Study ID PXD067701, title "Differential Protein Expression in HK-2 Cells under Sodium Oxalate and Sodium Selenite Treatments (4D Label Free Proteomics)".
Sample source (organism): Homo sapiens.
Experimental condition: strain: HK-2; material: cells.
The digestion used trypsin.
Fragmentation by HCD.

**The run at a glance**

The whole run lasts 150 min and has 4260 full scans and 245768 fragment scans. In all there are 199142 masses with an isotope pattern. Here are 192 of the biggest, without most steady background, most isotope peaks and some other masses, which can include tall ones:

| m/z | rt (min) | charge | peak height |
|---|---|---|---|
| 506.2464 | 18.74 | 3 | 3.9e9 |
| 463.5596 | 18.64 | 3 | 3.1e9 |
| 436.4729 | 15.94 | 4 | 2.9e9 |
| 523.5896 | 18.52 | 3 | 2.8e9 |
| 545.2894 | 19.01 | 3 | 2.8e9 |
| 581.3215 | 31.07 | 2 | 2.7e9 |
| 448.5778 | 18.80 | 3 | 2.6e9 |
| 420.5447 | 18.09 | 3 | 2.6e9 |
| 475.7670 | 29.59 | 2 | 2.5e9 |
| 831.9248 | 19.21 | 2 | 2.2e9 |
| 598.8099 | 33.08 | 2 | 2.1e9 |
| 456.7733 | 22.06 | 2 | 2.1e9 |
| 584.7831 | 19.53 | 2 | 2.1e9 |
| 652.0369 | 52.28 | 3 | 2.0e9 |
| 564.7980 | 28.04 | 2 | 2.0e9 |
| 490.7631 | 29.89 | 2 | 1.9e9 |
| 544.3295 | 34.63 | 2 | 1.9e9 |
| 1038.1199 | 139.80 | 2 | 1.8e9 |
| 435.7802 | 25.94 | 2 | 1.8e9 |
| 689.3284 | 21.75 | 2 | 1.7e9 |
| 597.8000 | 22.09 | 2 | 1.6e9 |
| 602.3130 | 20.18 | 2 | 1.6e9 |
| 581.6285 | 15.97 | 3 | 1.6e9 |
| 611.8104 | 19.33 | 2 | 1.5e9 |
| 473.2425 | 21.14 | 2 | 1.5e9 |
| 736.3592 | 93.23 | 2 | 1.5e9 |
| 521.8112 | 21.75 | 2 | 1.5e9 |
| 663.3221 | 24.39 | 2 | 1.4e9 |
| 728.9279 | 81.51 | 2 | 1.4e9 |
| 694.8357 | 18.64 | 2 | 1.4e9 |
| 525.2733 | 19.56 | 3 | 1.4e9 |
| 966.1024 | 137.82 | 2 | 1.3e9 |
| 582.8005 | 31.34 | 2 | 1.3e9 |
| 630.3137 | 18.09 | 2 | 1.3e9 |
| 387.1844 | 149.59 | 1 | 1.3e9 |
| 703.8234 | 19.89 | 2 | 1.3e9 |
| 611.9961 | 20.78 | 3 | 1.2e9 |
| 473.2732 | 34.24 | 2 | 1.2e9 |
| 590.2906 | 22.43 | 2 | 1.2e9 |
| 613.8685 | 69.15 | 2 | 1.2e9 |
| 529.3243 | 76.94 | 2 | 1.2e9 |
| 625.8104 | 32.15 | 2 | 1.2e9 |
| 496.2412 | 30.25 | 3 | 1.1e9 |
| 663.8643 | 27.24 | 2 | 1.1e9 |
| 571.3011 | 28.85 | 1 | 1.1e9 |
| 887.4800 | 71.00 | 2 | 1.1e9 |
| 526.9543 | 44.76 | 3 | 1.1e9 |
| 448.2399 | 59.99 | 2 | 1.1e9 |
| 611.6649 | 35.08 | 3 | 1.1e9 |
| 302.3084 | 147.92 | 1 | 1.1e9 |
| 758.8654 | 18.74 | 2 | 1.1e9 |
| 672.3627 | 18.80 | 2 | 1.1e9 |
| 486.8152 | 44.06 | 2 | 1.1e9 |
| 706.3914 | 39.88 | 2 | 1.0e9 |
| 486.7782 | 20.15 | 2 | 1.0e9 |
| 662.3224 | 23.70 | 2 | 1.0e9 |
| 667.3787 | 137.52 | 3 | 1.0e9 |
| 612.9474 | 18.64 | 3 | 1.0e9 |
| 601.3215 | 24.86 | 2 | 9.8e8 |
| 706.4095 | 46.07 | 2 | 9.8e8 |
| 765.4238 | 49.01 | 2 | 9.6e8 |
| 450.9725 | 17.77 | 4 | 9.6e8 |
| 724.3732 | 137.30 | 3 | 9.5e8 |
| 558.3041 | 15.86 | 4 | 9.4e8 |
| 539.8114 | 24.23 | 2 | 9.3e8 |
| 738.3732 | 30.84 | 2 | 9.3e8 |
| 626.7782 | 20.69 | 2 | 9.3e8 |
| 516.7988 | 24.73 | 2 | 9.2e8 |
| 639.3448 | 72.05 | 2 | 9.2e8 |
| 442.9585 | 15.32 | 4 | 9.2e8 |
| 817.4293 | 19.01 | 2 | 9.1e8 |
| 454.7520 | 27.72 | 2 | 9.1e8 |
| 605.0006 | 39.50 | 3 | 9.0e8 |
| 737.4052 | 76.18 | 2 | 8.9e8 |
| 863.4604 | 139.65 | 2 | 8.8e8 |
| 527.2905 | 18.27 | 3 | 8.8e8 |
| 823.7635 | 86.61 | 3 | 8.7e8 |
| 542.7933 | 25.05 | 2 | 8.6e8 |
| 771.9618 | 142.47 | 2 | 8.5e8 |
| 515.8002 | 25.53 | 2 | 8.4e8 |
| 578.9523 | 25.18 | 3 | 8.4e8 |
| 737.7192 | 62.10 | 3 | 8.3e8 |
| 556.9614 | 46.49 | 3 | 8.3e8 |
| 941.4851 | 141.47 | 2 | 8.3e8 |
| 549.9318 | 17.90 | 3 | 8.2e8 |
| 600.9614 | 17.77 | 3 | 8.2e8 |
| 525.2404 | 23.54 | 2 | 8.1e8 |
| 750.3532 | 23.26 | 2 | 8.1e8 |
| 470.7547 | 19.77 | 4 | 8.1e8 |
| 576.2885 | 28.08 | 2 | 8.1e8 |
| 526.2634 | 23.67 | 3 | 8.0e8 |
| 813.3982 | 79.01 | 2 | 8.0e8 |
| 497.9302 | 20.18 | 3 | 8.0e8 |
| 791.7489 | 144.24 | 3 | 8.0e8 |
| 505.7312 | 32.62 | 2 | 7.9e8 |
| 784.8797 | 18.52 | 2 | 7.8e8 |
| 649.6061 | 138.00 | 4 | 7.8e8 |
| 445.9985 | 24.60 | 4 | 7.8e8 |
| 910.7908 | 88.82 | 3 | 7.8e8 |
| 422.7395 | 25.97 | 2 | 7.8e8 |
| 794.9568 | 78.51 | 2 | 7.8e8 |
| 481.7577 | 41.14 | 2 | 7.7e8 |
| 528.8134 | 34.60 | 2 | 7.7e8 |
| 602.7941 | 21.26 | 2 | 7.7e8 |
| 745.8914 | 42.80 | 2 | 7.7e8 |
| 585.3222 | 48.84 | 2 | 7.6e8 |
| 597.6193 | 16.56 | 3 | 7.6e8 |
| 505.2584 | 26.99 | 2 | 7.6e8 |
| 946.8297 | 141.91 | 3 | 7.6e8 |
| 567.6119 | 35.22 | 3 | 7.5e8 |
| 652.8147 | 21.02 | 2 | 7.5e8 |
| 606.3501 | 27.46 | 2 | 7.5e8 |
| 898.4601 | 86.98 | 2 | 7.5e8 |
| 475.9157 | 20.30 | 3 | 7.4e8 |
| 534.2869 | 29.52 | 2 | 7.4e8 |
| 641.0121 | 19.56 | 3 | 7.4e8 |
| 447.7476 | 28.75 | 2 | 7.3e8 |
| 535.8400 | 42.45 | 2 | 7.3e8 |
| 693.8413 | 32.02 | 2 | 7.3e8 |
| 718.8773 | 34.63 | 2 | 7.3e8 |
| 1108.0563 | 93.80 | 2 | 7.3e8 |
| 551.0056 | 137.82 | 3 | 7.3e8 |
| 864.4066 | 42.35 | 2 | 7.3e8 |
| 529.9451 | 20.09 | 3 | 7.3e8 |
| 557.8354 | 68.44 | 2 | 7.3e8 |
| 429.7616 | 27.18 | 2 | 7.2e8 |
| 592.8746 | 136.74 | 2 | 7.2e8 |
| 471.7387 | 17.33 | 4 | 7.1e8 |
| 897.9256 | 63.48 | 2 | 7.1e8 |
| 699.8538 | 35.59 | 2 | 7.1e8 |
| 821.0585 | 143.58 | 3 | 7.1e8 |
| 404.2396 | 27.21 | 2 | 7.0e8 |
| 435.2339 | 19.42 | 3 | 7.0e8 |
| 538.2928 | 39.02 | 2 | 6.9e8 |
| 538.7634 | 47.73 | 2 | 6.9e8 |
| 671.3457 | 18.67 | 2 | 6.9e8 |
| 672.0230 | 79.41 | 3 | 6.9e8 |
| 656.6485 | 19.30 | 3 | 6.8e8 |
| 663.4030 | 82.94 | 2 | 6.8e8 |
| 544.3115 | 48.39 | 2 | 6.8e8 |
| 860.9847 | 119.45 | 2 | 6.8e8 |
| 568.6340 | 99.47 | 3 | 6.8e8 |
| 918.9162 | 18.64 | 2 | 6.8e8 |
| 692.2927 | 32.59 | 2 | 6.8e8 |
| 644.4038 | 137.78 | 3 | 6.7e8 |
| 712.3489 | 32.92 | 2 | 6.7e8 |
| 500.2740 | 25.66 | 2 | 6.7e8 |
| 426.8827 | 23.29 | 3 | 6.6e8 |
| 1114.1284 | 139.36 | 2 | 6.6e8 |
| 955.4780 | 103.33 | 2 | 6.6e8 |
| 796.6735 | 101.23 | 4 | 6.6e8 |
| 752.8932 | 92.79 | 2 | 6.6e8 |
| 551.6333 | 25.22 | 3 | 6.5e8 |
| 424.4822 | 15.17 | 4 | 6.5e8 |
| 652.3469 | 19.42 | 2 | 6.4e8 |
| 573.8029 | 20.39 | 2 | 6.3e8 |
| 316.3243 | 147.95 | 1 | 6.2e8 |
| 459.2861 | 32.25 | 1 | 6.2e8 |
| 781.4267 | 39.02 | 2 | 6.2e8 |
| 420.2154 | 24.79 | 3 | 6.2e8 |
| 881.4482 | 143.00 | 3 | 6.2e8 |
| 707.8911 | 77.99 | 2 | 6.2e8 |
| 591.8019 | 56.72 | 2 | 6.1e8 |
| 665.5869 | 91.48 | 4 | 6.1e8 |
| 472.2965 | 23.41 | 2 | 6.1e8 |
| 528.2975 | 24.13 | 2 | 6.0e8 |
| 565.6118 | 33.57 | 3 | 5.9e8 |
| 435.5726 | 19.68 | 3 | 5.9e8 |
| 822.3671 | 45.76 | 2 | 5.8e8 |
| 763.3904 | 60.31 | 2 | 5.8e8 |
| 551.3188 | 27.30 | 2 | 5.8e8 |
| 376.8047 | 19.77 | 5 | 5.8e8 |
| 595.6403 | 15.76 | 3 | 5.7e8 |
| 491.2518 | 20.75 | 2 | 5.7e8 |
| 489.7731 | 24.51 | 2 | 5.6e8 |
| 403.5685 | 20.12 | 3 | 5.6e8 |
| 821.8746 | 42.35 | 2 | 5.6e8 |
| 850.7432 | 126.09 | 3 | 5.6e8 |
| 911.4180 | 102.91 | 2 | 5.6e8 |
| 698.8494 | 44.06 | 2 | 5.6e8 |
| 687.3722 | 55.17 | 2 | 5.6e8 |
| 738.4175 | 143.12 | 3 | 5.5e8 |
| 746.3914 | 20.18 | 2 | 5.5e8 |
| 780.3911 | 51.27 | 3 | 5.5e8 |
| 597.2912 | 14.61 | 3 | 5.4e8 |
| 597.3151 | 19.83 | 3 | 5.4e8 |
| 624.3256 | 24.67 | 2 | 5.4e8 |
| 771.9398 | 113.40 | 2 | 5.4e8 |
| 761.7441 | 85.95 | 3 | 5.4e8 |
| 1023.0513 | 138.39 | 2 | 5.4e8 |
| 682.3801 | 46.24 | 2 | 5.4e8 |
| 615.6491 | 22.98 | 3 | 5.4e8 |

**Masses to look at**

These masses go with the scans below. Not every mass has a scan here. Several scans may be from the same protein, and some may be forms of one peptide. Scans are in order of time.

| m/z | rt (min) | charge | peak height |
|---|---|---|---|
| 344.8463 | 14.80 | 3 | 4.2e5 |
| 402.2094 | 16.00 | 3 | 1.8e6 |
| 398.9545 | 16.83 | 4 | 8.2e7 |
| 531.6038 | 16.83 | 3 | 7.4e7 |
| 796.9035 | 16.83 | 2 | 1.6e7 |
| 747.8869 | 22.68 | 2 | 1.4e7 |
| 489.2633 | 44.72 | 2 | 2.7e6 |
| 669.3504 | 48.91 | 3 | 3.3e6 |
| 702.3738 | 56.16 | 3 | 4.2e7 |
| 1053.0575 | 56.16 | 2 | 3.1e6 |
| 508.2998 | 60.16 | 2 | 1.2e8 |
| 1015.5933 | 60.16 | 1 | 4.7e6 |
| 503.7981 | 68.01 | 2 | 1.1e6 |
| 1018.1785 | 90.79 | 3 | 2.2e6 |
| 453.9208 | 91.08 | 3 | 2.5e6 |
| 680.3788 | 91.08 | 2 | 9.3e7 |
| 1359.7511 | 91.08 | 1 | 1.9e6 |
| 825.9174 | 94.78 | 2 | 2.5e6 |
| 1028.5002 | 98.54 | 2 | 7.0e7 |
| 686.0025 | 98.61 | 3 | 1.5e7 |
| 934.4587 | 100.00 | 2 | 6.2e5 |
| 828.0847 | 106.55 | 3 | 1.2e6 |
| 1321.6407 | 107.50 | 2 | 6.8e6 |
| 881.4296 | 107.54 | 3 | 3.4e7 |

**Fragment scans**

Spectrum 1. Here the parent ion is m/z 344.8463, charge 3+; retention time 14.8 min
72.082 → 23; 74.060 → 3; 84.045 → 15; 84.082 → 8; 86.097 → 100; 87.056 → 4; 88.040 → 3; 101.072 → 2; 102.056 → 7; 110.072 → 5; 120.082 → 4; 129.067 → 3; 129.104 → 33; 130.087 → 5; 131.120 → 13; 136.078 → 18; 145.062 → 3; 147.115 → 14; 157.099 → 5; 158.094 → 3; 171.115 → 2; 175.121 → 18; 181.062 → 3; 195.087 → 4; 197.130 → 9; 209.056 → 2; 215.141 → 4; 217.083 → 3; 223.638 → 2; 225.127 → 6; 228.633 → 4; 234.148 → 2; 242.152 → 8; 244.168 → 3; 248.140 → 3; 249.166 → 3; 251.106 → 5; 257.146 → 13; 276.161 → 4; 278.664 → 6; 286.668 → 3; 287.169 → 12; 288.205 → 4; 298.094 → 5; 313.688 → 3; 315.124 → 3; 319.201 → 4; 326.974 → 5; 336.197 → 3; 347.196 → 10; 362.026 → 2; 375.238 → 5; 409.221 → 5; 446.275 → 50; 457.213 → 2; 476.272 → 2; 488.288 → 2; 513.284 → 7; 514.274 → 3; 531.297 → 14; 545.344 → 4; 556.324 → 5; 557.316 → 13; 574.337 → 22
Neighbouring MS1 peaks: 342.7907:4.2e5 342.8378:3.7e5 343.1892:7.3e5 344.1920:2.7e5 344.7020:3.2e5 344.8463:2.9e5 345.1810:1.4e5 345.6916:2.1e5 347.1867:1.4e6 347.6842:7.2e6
Match: ENYLGHTAK (confidence 60%)
Peaks accounted for:
147.115	y1+
74.060	y1++
319.201	y3+
228.633	y4++
513.284	y5+
257.146	y5++
313.688	y6++
129.104	y1-H2O+
130.087	y1-NH3+
248.140	y5-H2O++
102.056	a1+
409.221	int LGHT
84.045	imm(E-H2O)
84.082	imm(K-NH3)
86.097	imm(L/I)
87.056	imm(N)
110.072	imm(H)
136.078	imm(Y)

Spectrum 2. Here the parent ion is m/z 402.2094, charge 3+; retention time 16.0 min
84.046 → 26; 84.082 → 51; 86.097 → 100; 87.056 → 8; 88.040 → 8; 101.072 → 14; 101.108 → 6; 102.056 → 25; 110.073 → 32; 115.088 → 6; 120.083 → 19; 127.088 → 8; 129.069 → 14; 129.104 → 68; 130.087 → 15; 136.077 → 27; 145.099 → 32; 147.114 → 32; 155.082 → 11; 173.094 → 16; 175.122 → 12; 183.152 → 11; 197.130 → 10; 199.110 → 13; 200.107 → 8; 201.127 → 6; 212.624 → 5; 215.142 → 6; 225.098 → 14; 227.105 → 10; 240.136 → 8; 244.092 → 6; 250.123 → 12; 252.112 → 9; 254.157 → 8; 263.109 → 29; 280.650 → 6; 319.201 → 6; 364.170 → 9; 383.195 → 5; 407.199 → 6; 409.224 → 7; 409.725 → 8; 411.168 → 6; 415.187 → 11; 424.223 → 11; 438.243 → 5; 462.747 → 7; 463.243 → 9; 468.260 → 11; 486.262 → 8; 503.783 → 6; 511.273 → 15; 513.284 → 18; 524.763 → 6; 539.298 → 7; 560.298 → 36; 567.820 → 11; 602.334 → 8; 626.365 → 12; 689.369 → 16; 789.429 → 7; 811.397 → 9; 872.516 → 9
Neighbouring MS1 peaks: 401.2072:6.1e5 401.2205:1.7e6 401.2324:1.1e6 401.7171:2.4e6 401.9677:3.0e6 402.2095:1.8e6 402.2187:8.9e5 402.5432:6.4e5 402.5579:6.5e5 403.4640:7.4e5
Match: TAENYLGHTAK (confidence 99%)
Peaks accounted for:
147.114	y1+
319.201	y3+
513.284	y5+
626.365	y6+
789.429	y7+
173.094	b2+
129.104	y1-H2O+
130.087	y1-NH3+
201.127	y2-NH3+
155.082	b2-H2O+
145.099	a2+
409.224	int LGHT
84.046	imm(E-H2O)
84.082	imm(K-NH3)
86.097	imm(L/I)
87.056	imm(N)
101.108	imm(K)
102.056	imm(E)
110.073	imm(H)
136.077	imm(Y)

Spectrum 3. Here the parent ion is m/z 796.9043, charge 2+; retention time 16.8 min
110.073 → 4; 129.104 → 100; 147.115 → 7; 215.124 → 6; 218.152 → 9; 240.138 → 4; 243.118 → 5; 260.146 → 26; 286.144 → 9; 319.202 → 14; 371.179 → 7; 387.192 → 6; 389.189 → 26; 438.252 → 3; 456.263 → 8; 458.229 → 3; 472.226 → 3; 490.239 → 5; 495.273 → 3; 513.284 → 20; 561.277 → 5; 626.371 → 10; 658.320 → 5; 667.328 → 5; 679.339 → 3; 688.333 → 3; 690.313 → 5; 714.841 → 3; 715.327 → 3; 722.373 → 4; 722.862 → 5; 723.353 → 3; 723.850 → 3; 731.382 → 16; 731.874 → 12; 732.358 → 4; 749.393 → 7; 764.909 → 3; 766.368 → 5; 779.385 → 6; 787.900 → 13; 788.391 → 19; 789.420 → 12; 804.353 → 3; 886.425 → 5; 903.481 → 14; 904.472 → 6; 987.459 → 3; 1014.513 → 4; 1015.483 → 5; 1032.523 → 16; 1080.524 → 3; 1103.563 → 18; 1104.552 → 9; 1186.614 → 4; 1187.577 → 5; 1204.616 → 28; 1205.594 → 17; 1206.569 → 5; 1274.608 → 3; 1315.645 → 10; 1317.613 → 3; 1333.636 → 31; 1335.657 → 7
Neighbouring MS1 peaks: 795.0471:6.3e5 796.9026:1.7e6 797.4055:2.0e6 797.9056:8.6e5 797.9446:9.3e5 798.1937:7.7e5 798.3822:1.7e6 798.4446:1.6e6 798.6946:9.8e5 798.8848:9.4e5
Relative to scan 2, the neutral mass is about 388.19 Da heavier. Recurring here: that scan's y1+, y3+, y5+ and y6+. Shifted by that mass: scan 2's b2+ to 561.277 (b5+ here).
Match: MKETAENYLGHTAK (confidence 99%)
Peaks accounted for:
147.115	y1+
218.152	y2+
319.202	y3+
456.263	y4+
513.284	y5+
626.371	y6+
903.481	y8+
1032.523	y9+
1103.563	y10+
1204.616	y11+
1333.636	y12+
667.328	y12++
731.382	y13++
260.146	b2+
389.189	b3+
490.239	b4+
561.277	b5+
690.313	b6+
804.353	b7+
1080.524	b9+
1274.608	b11+
688.333	b12++
723.850	b13++
129.104	y1-H2O+
438.252	y4-H2O+
495.273	y5-H2O+
1014.513	y9-H2O+
1015.483	y9-NH3+
1186.614	y11-H2O+
1187.577	y11-NH3+
1315.645	y12-H2O+
658.320	y12-H2O++
722.373	y13-H2O++
722.862	y13-NH3++
243.118	b2-NH3+
371.179	b3-H2O+
472.226	b4-H2O+
714.841	b13-H2O++
715.327	b13-NH3++
787.900	p-H2O++
788.391	p-NH3++
110.073	imm(H)

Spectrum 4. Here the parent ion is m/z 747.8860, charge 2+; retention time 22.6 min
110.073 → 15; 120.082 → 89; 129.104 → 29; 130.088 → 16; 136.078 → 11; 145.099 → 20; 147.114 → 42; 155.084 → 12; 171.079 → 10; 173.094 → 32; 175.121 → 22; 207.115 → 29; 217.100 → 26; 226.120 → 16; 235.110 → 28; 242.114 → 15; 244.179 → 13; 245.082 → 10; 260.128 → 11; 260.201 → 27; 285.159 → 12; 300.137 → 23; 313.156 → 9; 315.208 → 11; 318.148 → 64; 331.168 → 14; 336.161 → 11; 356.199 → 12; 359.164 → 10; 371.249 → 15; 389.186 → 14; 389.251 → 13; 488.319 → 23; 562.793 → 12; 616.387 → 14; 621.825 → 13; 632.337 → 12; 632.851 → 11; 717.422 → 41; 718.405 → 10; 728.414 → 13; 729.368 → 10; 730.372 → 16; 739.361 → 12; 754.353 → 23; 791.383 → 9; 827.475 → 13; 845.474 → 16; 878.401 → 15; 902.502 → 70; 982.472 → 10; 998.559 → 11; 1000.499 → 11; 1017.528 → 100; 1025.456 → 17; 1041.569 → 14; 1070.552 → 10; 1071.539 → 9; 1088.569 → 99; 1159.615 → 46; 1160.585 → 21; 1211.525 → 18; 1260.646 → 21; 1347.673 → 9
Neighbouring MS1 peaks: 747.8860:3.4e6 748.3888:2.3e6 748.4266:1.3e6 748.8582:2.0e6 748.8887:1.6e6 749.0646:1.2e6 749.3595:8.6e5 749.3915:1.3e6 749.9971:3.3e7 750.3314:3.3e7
Match: FSTAADGQTQVEIK (confidence 99%)
Peaks accounted for:
147.114	y1+
260.201	y2+
488.319	y4+
717.422	y6+
845.474	y7+
902.502	y8+
1017.528	y9+
1088.569	y10+
1159.615	y11+
1260.646	y12+
1347.673	y13+
235.110	b2+
336.161	b3+
129.104	y1-H2O+
130.088	y1-NH3+
827.475	y7-H2O+
1000.499	y9-NH3+
1070.552	y10-H2O+
1071.539	y10-NH3+
621.825	y12-H2O++
217.100	b2-H2O+
318.148	b3-H2O+
389.186	b4-H2O+
207.115	a2+
739.361	p-NH3++
145.099	int TA-CO
155.084	int TA-H2O
173.094	int TA
242.114	int STA-H2O
260.128	int STA
120.082	imm(F)

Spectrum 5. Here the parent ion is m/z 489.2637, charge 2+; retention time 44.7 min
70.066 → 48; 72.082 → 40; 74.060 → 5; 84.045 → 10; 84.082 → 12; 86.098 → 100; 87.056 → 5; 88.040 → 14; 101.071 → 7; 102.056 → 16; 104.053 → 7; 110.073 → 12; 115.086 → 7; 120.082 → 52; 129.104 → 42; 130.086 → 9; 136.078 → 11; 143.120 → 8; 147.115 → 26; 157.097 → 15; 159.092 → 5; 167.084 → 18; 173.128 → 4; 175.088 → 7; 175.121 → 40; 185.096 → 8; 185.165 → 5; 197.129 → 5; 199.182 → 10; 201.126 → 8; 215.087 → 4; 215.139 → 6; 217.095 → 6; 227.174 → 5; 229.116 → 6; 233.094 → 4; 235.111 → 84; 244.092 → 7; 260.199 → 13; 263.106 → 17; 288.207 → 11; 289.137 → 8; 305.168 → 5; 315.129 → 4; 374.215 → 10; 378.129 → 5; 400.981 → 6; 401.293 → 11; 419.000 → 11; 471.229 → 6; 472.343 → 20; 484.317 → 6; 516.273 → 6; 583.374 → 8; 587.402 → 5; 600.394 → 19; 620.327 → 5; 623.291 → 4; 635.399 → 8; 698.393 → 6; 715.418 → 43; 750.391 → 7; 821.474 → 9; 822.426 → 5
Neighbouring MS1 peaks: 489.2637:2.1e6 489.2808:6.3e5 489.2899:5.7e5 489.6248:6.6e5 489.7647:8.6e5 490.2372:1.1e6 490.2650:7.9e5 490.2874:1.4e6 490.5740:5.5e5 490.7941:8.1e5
Match: DFDQALLR (confidence 95%)
Peaks accounted for:
175.121	y1+
288.207	y2+
401.293	y3+
600.394	y5+
715.418	y6+
263.106	b2+
378.129	b3+
698.393	y6-NH3+
88.040	a1+
235.111	a2+
84.045	imm(Q-NH3)
86.098	imm(L/I)
101.071	imm(Q)
120.082	imm(F)

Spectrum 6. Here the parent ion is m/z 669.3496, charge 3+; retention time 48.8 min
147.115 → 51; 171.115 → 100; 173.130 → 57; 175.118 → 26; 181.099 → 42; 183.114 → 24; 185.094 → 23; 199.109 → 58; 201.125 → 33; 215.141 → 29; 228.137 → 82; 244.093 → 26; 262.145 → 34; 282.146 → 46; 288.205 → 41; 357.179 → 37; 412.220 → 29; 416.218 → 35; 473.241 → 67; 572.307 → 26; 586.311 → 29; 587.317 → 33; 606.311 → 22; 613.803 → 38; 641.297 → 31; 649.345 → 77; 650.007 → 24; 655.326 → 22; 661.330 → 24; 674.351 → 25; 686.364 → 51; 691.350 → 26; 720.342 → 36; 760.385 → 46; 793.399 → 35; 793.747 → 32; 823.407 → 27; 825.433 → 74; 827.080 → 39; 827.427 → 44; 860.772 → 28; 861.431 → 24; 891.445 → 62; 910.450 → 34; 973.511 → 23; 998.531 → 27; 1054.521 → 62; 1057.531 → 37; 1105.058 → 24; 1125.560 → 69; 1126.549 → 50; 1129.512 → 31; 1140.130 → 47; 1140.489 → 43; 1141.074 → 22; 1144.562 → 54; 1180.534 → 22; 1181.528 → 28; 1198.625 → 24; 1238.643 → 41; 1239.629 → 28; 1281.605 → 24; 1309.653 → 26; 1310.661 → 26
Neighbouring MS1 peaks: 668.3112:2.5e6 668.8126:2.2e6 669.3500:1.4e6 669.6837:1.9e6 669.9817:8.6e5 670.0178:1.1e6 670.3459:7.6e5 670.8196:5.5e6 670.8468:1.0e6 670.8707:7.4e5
Match: INEPTAAALAYGLDKSEDK (confidence 99%)
Peaks accounted for:
147.115	y1+
262.145	y2+
606.311	y5+
891.445	y8+
1054.521	y9+
1125.560	y10+
1238.643	y11+
1309.653	y12+
655.326	y12++
825.433	y16++
228.137	b2+
357.179	b3+
1310.661	y12+ 13C

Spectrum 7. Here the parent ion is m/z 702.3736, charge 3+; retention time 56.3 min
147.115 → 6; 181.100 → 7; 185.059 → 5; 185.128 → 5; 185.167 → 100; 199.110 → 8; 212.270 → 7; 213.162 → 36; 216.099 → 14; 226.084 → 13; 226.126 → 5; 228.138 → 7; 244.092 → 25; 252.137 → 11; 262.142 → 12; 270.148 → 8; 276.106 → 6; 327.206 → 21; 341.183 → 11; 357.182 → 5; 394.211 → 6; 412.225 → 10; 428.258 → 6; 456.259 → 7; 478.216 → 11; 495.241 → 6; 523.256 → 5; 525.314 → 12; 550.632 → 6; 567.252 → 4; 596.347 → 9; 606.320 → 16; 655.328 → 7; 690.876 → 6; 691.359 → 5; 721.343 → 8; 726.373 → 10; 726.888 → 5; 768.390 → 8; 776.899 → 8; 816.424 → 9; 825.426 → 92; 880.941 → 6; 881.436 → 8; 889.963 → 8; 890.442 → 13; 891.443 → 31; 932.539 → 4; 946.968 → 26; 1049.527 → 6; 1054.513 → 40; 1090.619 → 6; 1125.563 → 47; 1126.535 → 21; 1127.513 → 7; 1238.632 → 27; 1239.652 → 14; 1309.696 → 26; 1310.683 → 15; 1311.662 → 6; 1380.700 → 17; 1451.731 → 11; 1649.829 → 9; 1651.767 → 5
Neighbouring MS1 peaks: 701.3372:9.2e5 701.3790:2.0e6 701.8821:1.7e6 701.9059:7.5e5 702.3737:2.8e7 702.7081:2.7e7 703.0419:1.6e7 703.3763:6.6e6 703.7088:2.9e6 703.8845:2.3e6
Relative to scan 6, this peptide measures about 99.07 Da heavier. Shared peaks include scan 6's y2+, y5+, y8+, y9+, y10+, y11+, y12++ and y16++. Shifted by that mass: scan 6's b2+ to 327.206 (b3+ here).
Match: VINEPTAAALAYGLDKSEDK (confidence 99%)
Peaks accounted for:
147.115	y1+
262.142	y2+
478.216	y4+
606.320	y5+
721.343	y6+
891.443	y8+
1054.513	y9+
1125.563	y10+
1238.632	y11+
655.328	y12++
1380.700	y13+
1451.731	y14+
726.373	y14++
776.899	y15++
1649.829	y16+
825.426	y16++
946.968	y18++
213.162	b2+
327.206	b3+
816.424	y7-H2O+
768.390	y15-NH3++
880.941	y17-H2O++
881.436	y17-NH3++
185.167	a2+
185.128	int AL
199.110	int PT
216.099	int NE-CO
226.084	int NE-H2O
244.092	int NE
252.137	int PTA-H2O
270.148	int PTA
341.183	int PTAA

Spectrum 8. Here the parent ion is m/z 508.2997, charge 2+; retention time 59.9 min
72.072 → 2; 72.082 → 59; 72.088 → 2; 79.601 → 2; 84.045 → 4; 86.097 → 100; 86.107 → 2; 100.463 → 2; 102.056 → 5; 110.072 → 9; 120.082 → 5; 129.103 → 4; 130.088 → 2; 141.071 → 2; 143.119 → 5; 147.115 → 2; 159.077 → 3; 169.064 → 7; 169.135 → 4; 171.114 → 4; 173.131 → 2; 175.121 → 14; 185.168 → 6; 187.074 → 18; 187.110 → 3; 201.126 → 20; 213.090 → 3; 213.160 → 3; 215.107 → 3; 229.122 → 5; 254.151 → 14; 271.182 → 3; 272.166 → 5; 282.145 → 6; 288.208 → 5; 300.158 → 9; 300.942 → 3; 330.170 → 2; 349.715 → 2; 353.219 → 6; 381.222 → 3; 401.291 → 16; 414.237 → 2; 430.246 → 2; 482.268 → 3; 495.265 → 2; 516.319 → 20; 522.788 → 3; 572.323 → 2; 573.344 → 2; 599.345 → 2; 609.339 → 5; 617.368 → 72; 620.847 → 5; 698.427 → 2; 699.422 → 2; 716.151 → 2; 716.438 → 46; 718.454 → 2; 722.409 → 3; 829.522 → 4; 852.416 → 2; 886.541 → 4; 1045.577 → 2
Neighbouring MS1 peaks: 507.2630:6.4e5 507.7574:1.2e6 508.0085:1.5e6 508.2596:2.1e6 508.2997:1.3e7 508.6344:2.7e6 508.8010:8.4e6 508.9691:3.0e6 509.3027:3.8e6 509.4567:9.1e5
Match: EGIVTDLIR (confidence 99%)
Peaks accounted for:
175.121	y1+
288.208	y2+
401.291	y3+
516.319	y4+
617.368	y5+
716.438	y6+
829.522	y7+
886.541	y8+
187.074	b2+
300.158	b3+
271.182	y2-NH3+
698.427	y6-H2O+
349.715	y6-H2O++
169.064	b2-H2O+
282.145	b3-H2O+
381.222	b4-H2O+
482.268	b5-H2O+
102.056	a1+
159.077	a2+
272.166	a3+
143.119	int GI-CO
171.114	int GI
173.131	int VT-CO
185.168	int IV-CO
201.126	int VT
213.160	int IV
229.122	int DL
330.170	int TDL
72.082	imm(V)
84.045	imm(E-H2O)
86.097	imm(L/I)

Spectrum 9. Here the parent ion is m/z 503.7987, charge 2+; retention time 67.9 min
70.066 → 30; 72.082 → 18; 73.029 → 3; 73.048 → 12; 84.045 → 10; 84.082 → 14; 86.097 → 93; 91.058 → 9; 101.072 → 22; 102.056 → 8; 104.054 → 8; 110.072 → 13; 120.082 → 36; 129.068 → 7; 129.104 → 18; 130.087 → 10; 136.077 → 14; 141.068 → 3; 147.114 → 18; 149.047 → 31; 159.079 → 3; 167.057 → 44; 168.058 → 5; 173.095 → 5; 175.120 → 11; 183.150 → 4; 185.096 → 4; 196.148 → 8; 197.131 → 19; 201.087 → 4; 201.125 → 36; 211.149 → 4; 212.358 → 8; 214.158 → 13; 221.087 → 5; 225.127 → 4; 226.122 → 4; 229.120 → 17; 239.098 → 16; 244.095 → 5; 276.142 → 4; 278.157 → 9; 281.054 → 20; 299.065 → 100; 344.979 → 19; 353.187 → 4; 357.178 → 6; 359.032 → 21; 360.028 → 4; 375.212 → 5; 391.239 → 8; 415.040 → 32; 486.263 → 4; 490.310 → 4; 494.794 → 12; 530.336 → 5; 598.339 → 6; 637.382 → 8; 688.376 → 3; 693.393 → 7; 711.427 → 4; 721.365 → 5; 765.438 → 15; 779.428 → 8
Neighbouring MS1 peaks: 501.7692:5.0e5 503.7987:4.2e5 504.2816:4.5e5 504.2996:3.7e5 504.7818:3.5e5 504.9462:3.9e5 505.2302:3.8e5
Match: QIGAFVLMK (confidence 95%)
Peaks accounted for:
147.114	y1+
278.157	y2+
391.239	y3+
490.310	y4+
637.382	y5+
765.438	y7+
129.104	y1-H2O+
130.087	y1-NH3+
225.127	b2-NH3+
353.187	b4-NH3+
598.339	b6-H2O+
711.427	b7-H2O+
101.072	a1+
214.158	a2+
494.794	p-H2O++
72.082	imm(V)
84.045	imm(Q-NH3)
84.082	imm(K-NH3)
86.097	imm(L/I)
104.054	imm(M)
120.082	imm(F)

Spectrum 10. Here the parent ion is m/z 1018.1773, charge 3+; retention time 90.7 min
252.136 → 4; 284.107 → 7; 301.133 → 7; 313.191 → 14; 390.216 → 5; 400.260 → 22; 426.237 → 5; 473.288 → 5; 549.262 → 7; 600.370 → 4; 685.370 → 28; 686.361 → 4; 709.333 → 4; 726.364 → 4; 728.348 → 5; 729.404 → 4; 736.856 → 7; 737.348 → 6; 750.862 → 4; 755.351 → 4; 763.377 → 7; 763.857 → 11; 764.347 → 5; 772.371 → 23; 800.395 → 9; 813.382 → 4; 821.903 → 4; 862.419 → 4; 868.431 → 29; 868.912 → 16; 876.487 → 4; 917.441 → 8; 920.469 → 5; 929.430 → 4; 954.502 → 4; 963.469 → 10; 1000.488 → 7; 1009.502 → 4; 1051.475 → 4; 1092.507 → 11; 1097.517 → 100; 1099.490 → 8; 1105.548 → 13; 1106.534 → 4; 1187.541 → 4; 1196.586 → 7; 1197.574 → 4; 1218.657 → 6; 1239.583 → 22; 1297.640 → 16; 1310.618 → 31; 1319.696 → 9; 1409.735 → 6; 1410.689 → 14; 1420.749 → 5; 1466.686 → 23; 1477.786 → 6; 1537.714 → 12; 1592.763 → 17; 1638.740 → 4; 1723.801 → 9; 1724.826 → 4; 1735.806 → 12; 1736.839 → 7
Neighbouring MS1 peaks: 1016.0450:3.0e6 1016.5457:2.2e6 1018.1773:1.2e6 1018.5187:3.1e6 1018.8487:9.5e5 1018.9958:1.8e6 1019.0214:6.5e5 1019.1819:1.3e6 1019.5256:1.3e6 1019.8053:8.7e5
Match: ETAENYLGHTAK(+43.01)NAVITVPAYFNDSQR (confidence 20%) or (+43.01)-ETAENYLGHTAKNAVITVPAYFNDSQR (confidence 15%)
Same sequence; the site is what is uncertain.
Fragments explained for the leading candidate:
390.216	y3+
929.430	y7+
1097.517	y9+
549.262	y9++
1196.586	y10+
1297.640	y11+
1187.541	b11+
736.856	b13++
772.371	b14++
821.903	b15++
1099.490	b10-NH3+
728.348	b13-NH3++
763.377	b14-H2O++
763.857	b14-NH3++
813.382	b15-NH3++
920.469	b17-NH3++

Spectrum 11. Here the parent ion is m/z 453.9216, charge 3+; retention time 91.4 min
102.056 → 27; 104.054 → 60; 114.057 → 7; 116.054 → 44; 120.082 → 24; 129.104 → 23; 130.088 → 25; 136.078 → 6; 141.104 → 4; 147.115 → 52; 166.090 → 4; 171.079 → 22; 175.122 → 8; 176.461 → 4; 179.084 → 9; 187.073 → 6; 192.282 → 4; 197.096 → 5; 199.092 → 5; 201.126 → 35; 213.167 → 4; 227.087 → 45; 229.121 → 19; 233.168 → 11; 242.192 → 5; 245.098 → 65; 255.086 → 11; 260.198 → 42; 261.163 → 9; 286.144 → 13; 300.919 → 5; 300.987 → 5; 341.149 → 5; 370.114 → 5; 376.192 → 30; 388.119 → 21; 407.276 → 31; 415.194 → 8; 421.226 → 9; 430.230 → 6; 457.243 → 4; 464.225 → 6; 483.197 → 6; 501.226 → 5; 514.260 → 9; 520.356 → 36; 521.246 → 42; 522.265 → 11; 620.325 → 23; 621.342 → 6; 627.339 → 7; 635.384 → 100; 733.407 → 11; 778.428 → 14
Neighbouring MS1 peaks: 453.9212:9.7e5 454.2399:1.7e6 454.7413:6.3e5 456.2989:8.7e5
Match: DIGEVILVGGMTR (confidence 99%)
Peaks accounted for:
175.122	y1+
464.225	y4+
521.246	y5+
620.325	y6+
733.407	y7+
229.121	b2+
286.144	b3+
415.194	b4+
514.260	b5+
627.339	b6+
201.126	a2+
102.056	imm(E)
104.054	imm(M)

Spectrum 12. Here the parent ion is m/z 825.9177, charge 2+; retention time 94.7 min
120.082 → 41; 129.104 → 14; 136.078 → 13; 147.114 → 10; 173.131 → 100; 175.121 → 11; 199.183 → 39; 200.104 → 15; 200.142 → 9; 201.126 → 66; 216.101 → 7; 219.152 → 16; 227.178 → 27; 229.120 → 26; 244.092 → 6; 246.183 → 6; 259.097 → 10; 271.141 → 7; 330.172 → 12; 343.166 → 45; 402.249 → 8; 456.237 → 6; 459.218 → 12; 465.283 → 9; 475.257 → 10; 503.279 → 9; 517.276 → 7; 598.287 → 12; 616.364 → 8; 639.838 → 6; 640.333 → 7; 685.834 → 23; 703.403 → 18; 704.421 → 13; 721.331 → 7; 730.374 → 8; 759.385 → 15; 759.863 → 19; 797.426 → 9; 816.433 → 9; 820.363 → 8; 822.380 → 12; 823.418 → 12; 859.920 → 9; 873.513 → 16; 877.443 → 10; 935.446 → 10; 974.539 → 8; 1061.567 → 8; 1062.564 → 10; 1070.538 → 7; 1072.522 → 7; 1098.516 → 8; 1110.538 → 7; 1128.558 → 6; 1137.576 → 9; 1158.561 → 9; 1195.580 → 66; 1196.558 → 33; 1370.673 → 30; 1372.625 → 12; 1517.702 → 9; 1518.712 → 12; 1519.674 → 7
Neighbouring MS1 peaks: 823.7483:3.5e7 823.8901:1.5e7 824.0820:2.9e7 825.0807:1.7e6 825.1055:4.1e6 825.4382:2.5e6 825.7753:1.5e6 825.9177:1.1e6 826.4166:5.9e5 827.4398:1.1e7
Match: DINLPYLTMDSSGPK (confidence 99%)
Peaks accounted for:
147.114	y1+
475.257	y5+
721.331	y7+
822.380	y8+
935.446	y9+
1098.516	y10+
1195.580	y11+
598.287	y11++
229.120	b2+
343.166	b3+
456.237	b4+
129.104	y1-H2O+
459.218	y9-H2O++
759.385	y14-H2O++
1158.561	b10-H2O+
201.126	a2+
136.078	imm(Y)

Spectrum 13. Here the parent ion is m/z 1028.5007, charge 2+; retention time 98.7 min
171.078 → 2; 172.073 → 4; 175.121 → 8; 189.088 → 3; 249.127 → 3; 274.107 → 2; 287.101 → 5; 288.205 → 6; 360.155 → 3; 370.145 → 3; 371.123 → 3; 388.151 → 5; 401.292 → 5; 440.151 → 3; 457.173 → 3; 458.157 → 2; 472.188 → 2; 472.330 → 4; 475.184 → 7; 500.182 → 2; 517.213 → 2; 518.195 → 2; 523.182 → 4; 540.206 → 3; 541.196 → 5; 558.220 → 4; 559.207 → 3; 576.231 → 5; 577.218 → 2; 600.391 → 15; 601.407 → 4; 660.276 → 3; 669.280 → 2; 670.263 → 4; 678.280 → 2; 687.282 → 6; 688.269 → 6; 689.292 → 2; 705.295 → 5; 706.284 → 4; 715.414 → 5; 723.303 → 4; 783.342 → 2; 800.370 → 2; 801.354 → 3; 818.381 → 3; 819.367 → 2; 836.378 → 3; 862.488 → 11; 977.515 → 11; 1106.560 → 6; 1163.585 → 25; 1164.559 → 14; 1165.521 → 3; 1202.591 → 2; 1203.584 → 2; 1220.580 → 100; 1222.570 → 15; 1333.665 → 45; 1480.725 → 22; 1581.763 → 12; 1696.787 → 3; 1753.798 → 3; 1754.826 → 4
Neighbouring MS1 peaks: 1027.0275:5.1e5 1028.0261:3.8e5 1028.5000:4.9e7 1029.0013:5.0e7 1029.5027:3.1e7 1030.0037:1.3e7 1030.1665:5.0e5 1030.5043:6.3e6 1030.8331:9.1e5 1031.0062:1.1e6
Against scan 5, the neutral mass is about 1078.47 Da heavier. Shared peaks include scan 5's y1+, y2+, y3+, y5+ and y6+.
Match: STNGDTFLGGEDFDQALLR (confidence 99%)
Peaks accounted for:
175.121	y1+
288.205	y2+
401.292	y3+
472.330	y4+
600.391	y5+
715.414	y6+
862.488	y7+
977.515	y8+
1106.560	y9+
1163.585	y10+
189.088	b2+
360.155	b4+
475.184	b5+
576.231	b6+
723.303	b7+
836.378	b8+
1202.591	y11-H2O+
1203.584	y11-NH3+
171.078	b2-H2O+
457.173	b5-H2O+
458.157	b5-NH3+
558.220	b6-H2O+
559.207	b6-NH3+
705.295	b7-H2O+
706.284	b7-NH3+
818.381	b8-H2O+
819.367	b8-NH3+
172.073	int NG
249.127	int TF
274.107	int GDT
287.101	int NGD
388.151	int TNGD

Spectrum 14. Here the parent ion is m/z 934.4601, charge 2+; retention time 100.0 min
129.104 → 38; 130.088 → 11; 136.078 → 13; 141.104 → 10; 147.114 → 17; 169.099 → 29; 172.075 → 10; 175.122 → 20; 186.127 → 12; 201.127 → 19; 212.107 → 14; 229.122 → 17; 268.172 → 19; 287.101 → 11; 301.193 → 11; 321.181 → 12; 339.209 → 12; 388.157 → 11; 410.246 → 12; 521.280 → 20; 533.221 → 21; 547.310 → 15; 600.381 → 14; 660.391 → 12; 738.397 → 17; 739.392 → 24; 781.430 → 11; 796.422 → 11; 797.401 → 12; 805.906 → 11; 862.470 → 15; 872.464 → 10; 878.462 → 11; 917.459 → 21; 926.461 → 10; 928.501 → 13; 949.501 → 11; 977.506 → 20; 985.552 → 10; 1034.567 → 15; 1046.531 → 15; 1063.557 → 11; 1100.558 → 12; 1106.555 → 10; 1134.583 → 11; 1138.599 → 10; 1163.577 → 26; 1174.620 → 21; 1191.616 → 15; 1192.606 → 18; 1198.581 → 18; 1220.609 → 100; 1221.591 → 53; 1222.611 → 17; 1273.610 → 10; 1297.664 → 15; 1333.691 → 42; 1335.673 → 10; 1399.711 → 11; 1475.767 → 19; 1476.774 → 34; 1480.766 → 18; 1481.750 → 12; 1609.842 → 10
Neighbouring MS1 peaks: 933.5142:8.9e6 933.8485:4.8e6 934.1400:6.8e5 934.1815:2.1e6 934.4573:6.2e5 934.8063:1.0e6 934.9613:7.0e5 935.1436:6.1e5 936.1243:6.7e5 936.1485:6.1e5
Compared with scan 13, the neutral mass is about 188.08 Da lighter. Shared peaks include that scan's y1+, y5+, y7+, y8+, y9+ and y10+. Moved by the same mass: scan 13's b4+ to 172.075 (b2+ here), b5+ to 287.101 (b3+ here), b6+ to 388.157 (b4+ here).
Match: NGDTFLGGEDFDQALLR (confidence 99%)
Peaks accounted for:
175.122	y1+
600.381	y5+
862.470	y7+
977.506	y8+
1106.555	y9+
1163.577	y10+
1220.609	y11+
1333.691	y12+
1480.766	y13+
172.075	b2+
287.101	b3+
388.157	b4+

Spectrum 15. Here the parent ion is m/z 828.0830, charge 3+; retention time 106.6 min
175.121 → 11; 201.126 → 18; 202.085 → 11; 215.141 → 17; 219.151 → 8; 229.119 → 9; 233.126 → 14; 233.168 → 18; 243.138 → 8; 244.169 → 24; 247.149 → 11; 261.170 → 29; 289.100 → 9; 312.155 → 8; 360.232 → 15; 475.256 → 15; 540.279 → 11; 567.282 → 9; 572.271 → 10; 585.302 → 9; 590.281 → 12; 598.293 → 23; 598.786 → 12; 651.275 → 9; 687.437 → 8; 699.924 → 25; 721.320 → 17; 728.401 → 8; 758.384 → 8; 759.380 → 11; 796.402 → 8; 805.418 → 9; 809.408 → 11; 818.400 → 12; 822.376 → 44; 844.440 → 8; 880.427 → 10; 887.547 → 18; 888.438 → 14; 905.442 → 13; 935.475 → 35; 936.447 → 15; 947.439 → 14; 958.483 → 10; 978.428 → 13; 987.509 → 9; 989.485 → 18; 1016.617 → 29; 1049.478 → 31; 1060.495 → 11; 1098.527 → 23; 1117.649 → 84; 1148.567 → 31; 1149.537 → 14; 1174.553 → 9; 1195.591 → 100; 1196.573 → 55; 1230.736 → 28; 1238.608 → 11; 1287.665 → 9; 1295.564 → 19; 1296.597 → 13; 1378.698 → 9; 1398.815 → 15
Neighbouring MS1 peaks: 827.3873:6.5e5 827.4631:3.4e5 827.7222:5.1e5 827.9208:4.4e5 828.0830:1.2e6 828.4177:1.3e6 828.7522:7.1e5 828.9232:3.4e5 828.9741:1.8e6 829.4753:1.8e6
Against scan 12, the neutral mass is about 831.41 Da heavier. Recurring here: scan 12's y5+, y7+, y8+, y10+, y11+ and y11++. Moved by the same mass: that scan's b3+ to 1174.553 (b11+ here), b4+ to 1287.665 (b12+ here).
Match: ELSSSVQTDINLPYLTMDSSGPK (confidence 99%)
Peaks accounted for:
244.169	y2+
475.256	y5+
590.281	y6+
721.320	y7+
822.376	y8+
935.475	y9+
1098.527	y10+
1195.591	y11+
598.293	y11++
243.138	b2+
947.439	b9+
1174.553	b11+
1287.665	b12+
572.271	y6-H2O+
759.380	y14-H2O++
312.155	b3-H2O+
585.302	b6-H2O+
215.141	a2+

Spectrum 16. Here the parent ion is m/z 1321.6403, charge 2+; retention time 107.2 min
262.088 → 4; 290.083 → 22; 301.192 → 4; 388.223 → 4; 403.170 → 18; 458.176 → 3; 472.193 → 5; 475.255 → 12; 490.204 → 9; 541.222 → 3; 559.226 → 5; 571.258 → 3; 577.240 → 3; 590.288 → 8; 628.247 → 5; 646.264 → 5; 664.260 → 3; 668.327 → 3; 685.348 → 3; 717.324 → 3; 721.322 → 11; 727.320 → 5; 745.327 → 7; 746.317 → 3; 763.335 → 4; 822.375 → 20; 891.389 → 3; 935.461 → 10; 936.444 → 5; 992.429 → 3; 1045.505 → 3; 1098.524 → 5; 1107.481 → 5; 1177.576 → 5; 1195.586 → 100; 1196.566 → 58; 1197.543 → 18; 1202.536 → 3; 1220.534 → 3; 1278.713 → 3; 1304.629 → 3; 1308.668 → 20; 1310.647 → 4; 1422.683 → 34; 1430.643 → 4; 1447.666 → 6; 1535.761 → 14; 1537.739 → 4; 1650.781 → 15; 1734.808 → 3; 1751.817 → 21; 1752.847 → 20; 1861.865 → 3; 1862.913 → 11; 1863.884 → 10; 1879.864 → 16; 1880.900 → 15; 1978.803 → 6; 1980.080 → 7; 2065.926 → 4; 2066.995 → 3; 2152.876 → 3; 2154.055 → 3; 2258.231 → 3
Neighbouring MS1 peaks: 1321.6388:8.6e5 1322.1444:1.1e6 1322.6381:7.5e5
Compared with scan 15, the neutral mass is about 160.04 Da heavier. The peaks in common include that scan's y5+, y6+, y7+, y8+, y9+, y10+ and y11+. Shifted by that mass: that scan's b2+ to 403.170 (b3+ here), b9+ to 1107.481 (b10+ here).
Match: C(+57.02)ELSSSVQTDINLPYLTMDSSGPK (confidence 99%)
Peaks accounted for:
301.192	y3+
388.223	y4+
475.255	y5+
590.288	y6+
721.322	y7+
822.375	y8+
935.461	y9+
1098.524	y10+
1195.586	y11+
1308.668	y12+
1422.683	y13+
1535.761	y14+
1650.781	y15+
1751.817	y16+
290.083	b2+
403.170	b3+
490.204	b4+
577.240	b5+
664.260	b6+
763.335	b7+
891.389	b8+
992.429	b9+
1107.481	b10+
1220.534	b11+
1447.666	b13+
1177.576	y11-H2O+
1734.808	y16-NH3+
1861.865	y17-H2O+
1862.913	y17-NH3+
472.193	b4-H2O+
559.226	b5-H2O+
646.264	b6-H2O+
745.327	b7-H2O+
1202.536	b11-H2O+
1430.643	b13-NH3+
262.088	a2+

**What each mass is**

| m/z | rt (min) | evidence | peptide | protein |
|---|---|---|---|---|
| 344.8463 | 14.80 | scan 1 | ENYLGHTAK (uncertain) | HSPA9, if the peptide is right |
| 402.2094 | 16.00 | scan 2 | TAENYLGHTAK | HSPA9 |
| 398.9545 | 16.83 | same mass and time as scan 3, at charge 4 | MKETAENYLGHTAK | HSPA9 |
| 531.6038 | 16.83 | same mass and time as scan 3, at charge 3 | MKETAENYLGHTAK | HSPA9 |
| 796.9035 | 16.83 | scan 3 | MKETAENYLGHTAK | HSPA9 |
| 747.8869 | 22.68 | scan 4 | FSTAADGQTQVEIK | HSPA9 |
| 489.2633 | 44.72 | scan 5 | DFDQALLR | HSPA9 |
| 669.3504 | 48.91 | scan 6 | INEPTAAALAYGLDKSEDK | HSPA9 |
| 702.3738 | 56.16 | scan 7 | VINEPTAAALAYGLDKSEDK | HSPA9 |
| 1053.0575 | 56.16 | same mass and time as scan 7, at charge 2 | VINEPTAAALAYGLDKSEDK | HSPA9 |
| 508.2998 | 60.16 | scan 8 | EGIVTDLIR | HSPA9 |
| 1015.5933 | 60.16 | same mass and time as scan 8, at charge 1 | EGIVTDLIR | HSPA9 |
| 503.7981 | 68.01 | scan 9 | QIGAFVLMK | HSPA9 |
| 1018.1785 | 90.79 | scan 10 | ETAENYLGHTAK(+43.01)NAVITVPAYFNDSQR (only a guess) | HSPA9, if the peptide is right |
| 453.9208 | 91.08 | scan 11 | DIGEVILVGGMTR | HSPA9 |
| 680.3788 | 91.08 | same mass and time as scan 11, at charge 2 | DIGEVILVGGMTR | HSPA9 |
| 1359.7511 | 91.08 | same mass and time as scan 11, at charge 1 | DIGEVILVGGMTR | HSPA9 |
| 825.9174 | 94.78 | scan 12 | DINLPYLTMDSSGPK | HSPA9 |
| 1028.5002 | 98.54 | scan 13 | STNGDTFLGGEDFDQALLR | HSPA9 |
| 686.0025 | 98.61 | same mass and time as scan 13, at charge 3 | STNGDTFLGGEDFDQALLR | HSPA9 |
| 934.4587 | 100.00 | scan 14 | NGDTFLGGEDFDQALLR | HSPA9 |
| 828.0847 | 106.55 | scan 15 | ELSSSVQTDINLPYLTMDSSGPK | HSPA9 |
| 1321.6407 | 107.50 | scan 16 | C(+57.02)ELSSSVQTDINLPYLTMDSSGPK | HSPA9 |
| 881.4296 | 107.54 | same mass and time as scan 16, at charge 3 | C(+57.02)ELSSSVQTDINLPYLTMDSSGPK | HSPA9 |

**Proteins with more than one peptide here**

- Scans 2, 3, 4, 5, 6, 7, 8, 9, 11, 12, 13, 14, 15 and 16: 14 peptides of Stress-70 protein, mitochondrial (HSPA9, P38646). These scans cover residues 165-187, 219-238, 266-284, 317-340, 352-360, 379-391 and 472-485 of its 679 residues. Scans 1 and 10 may belong here too.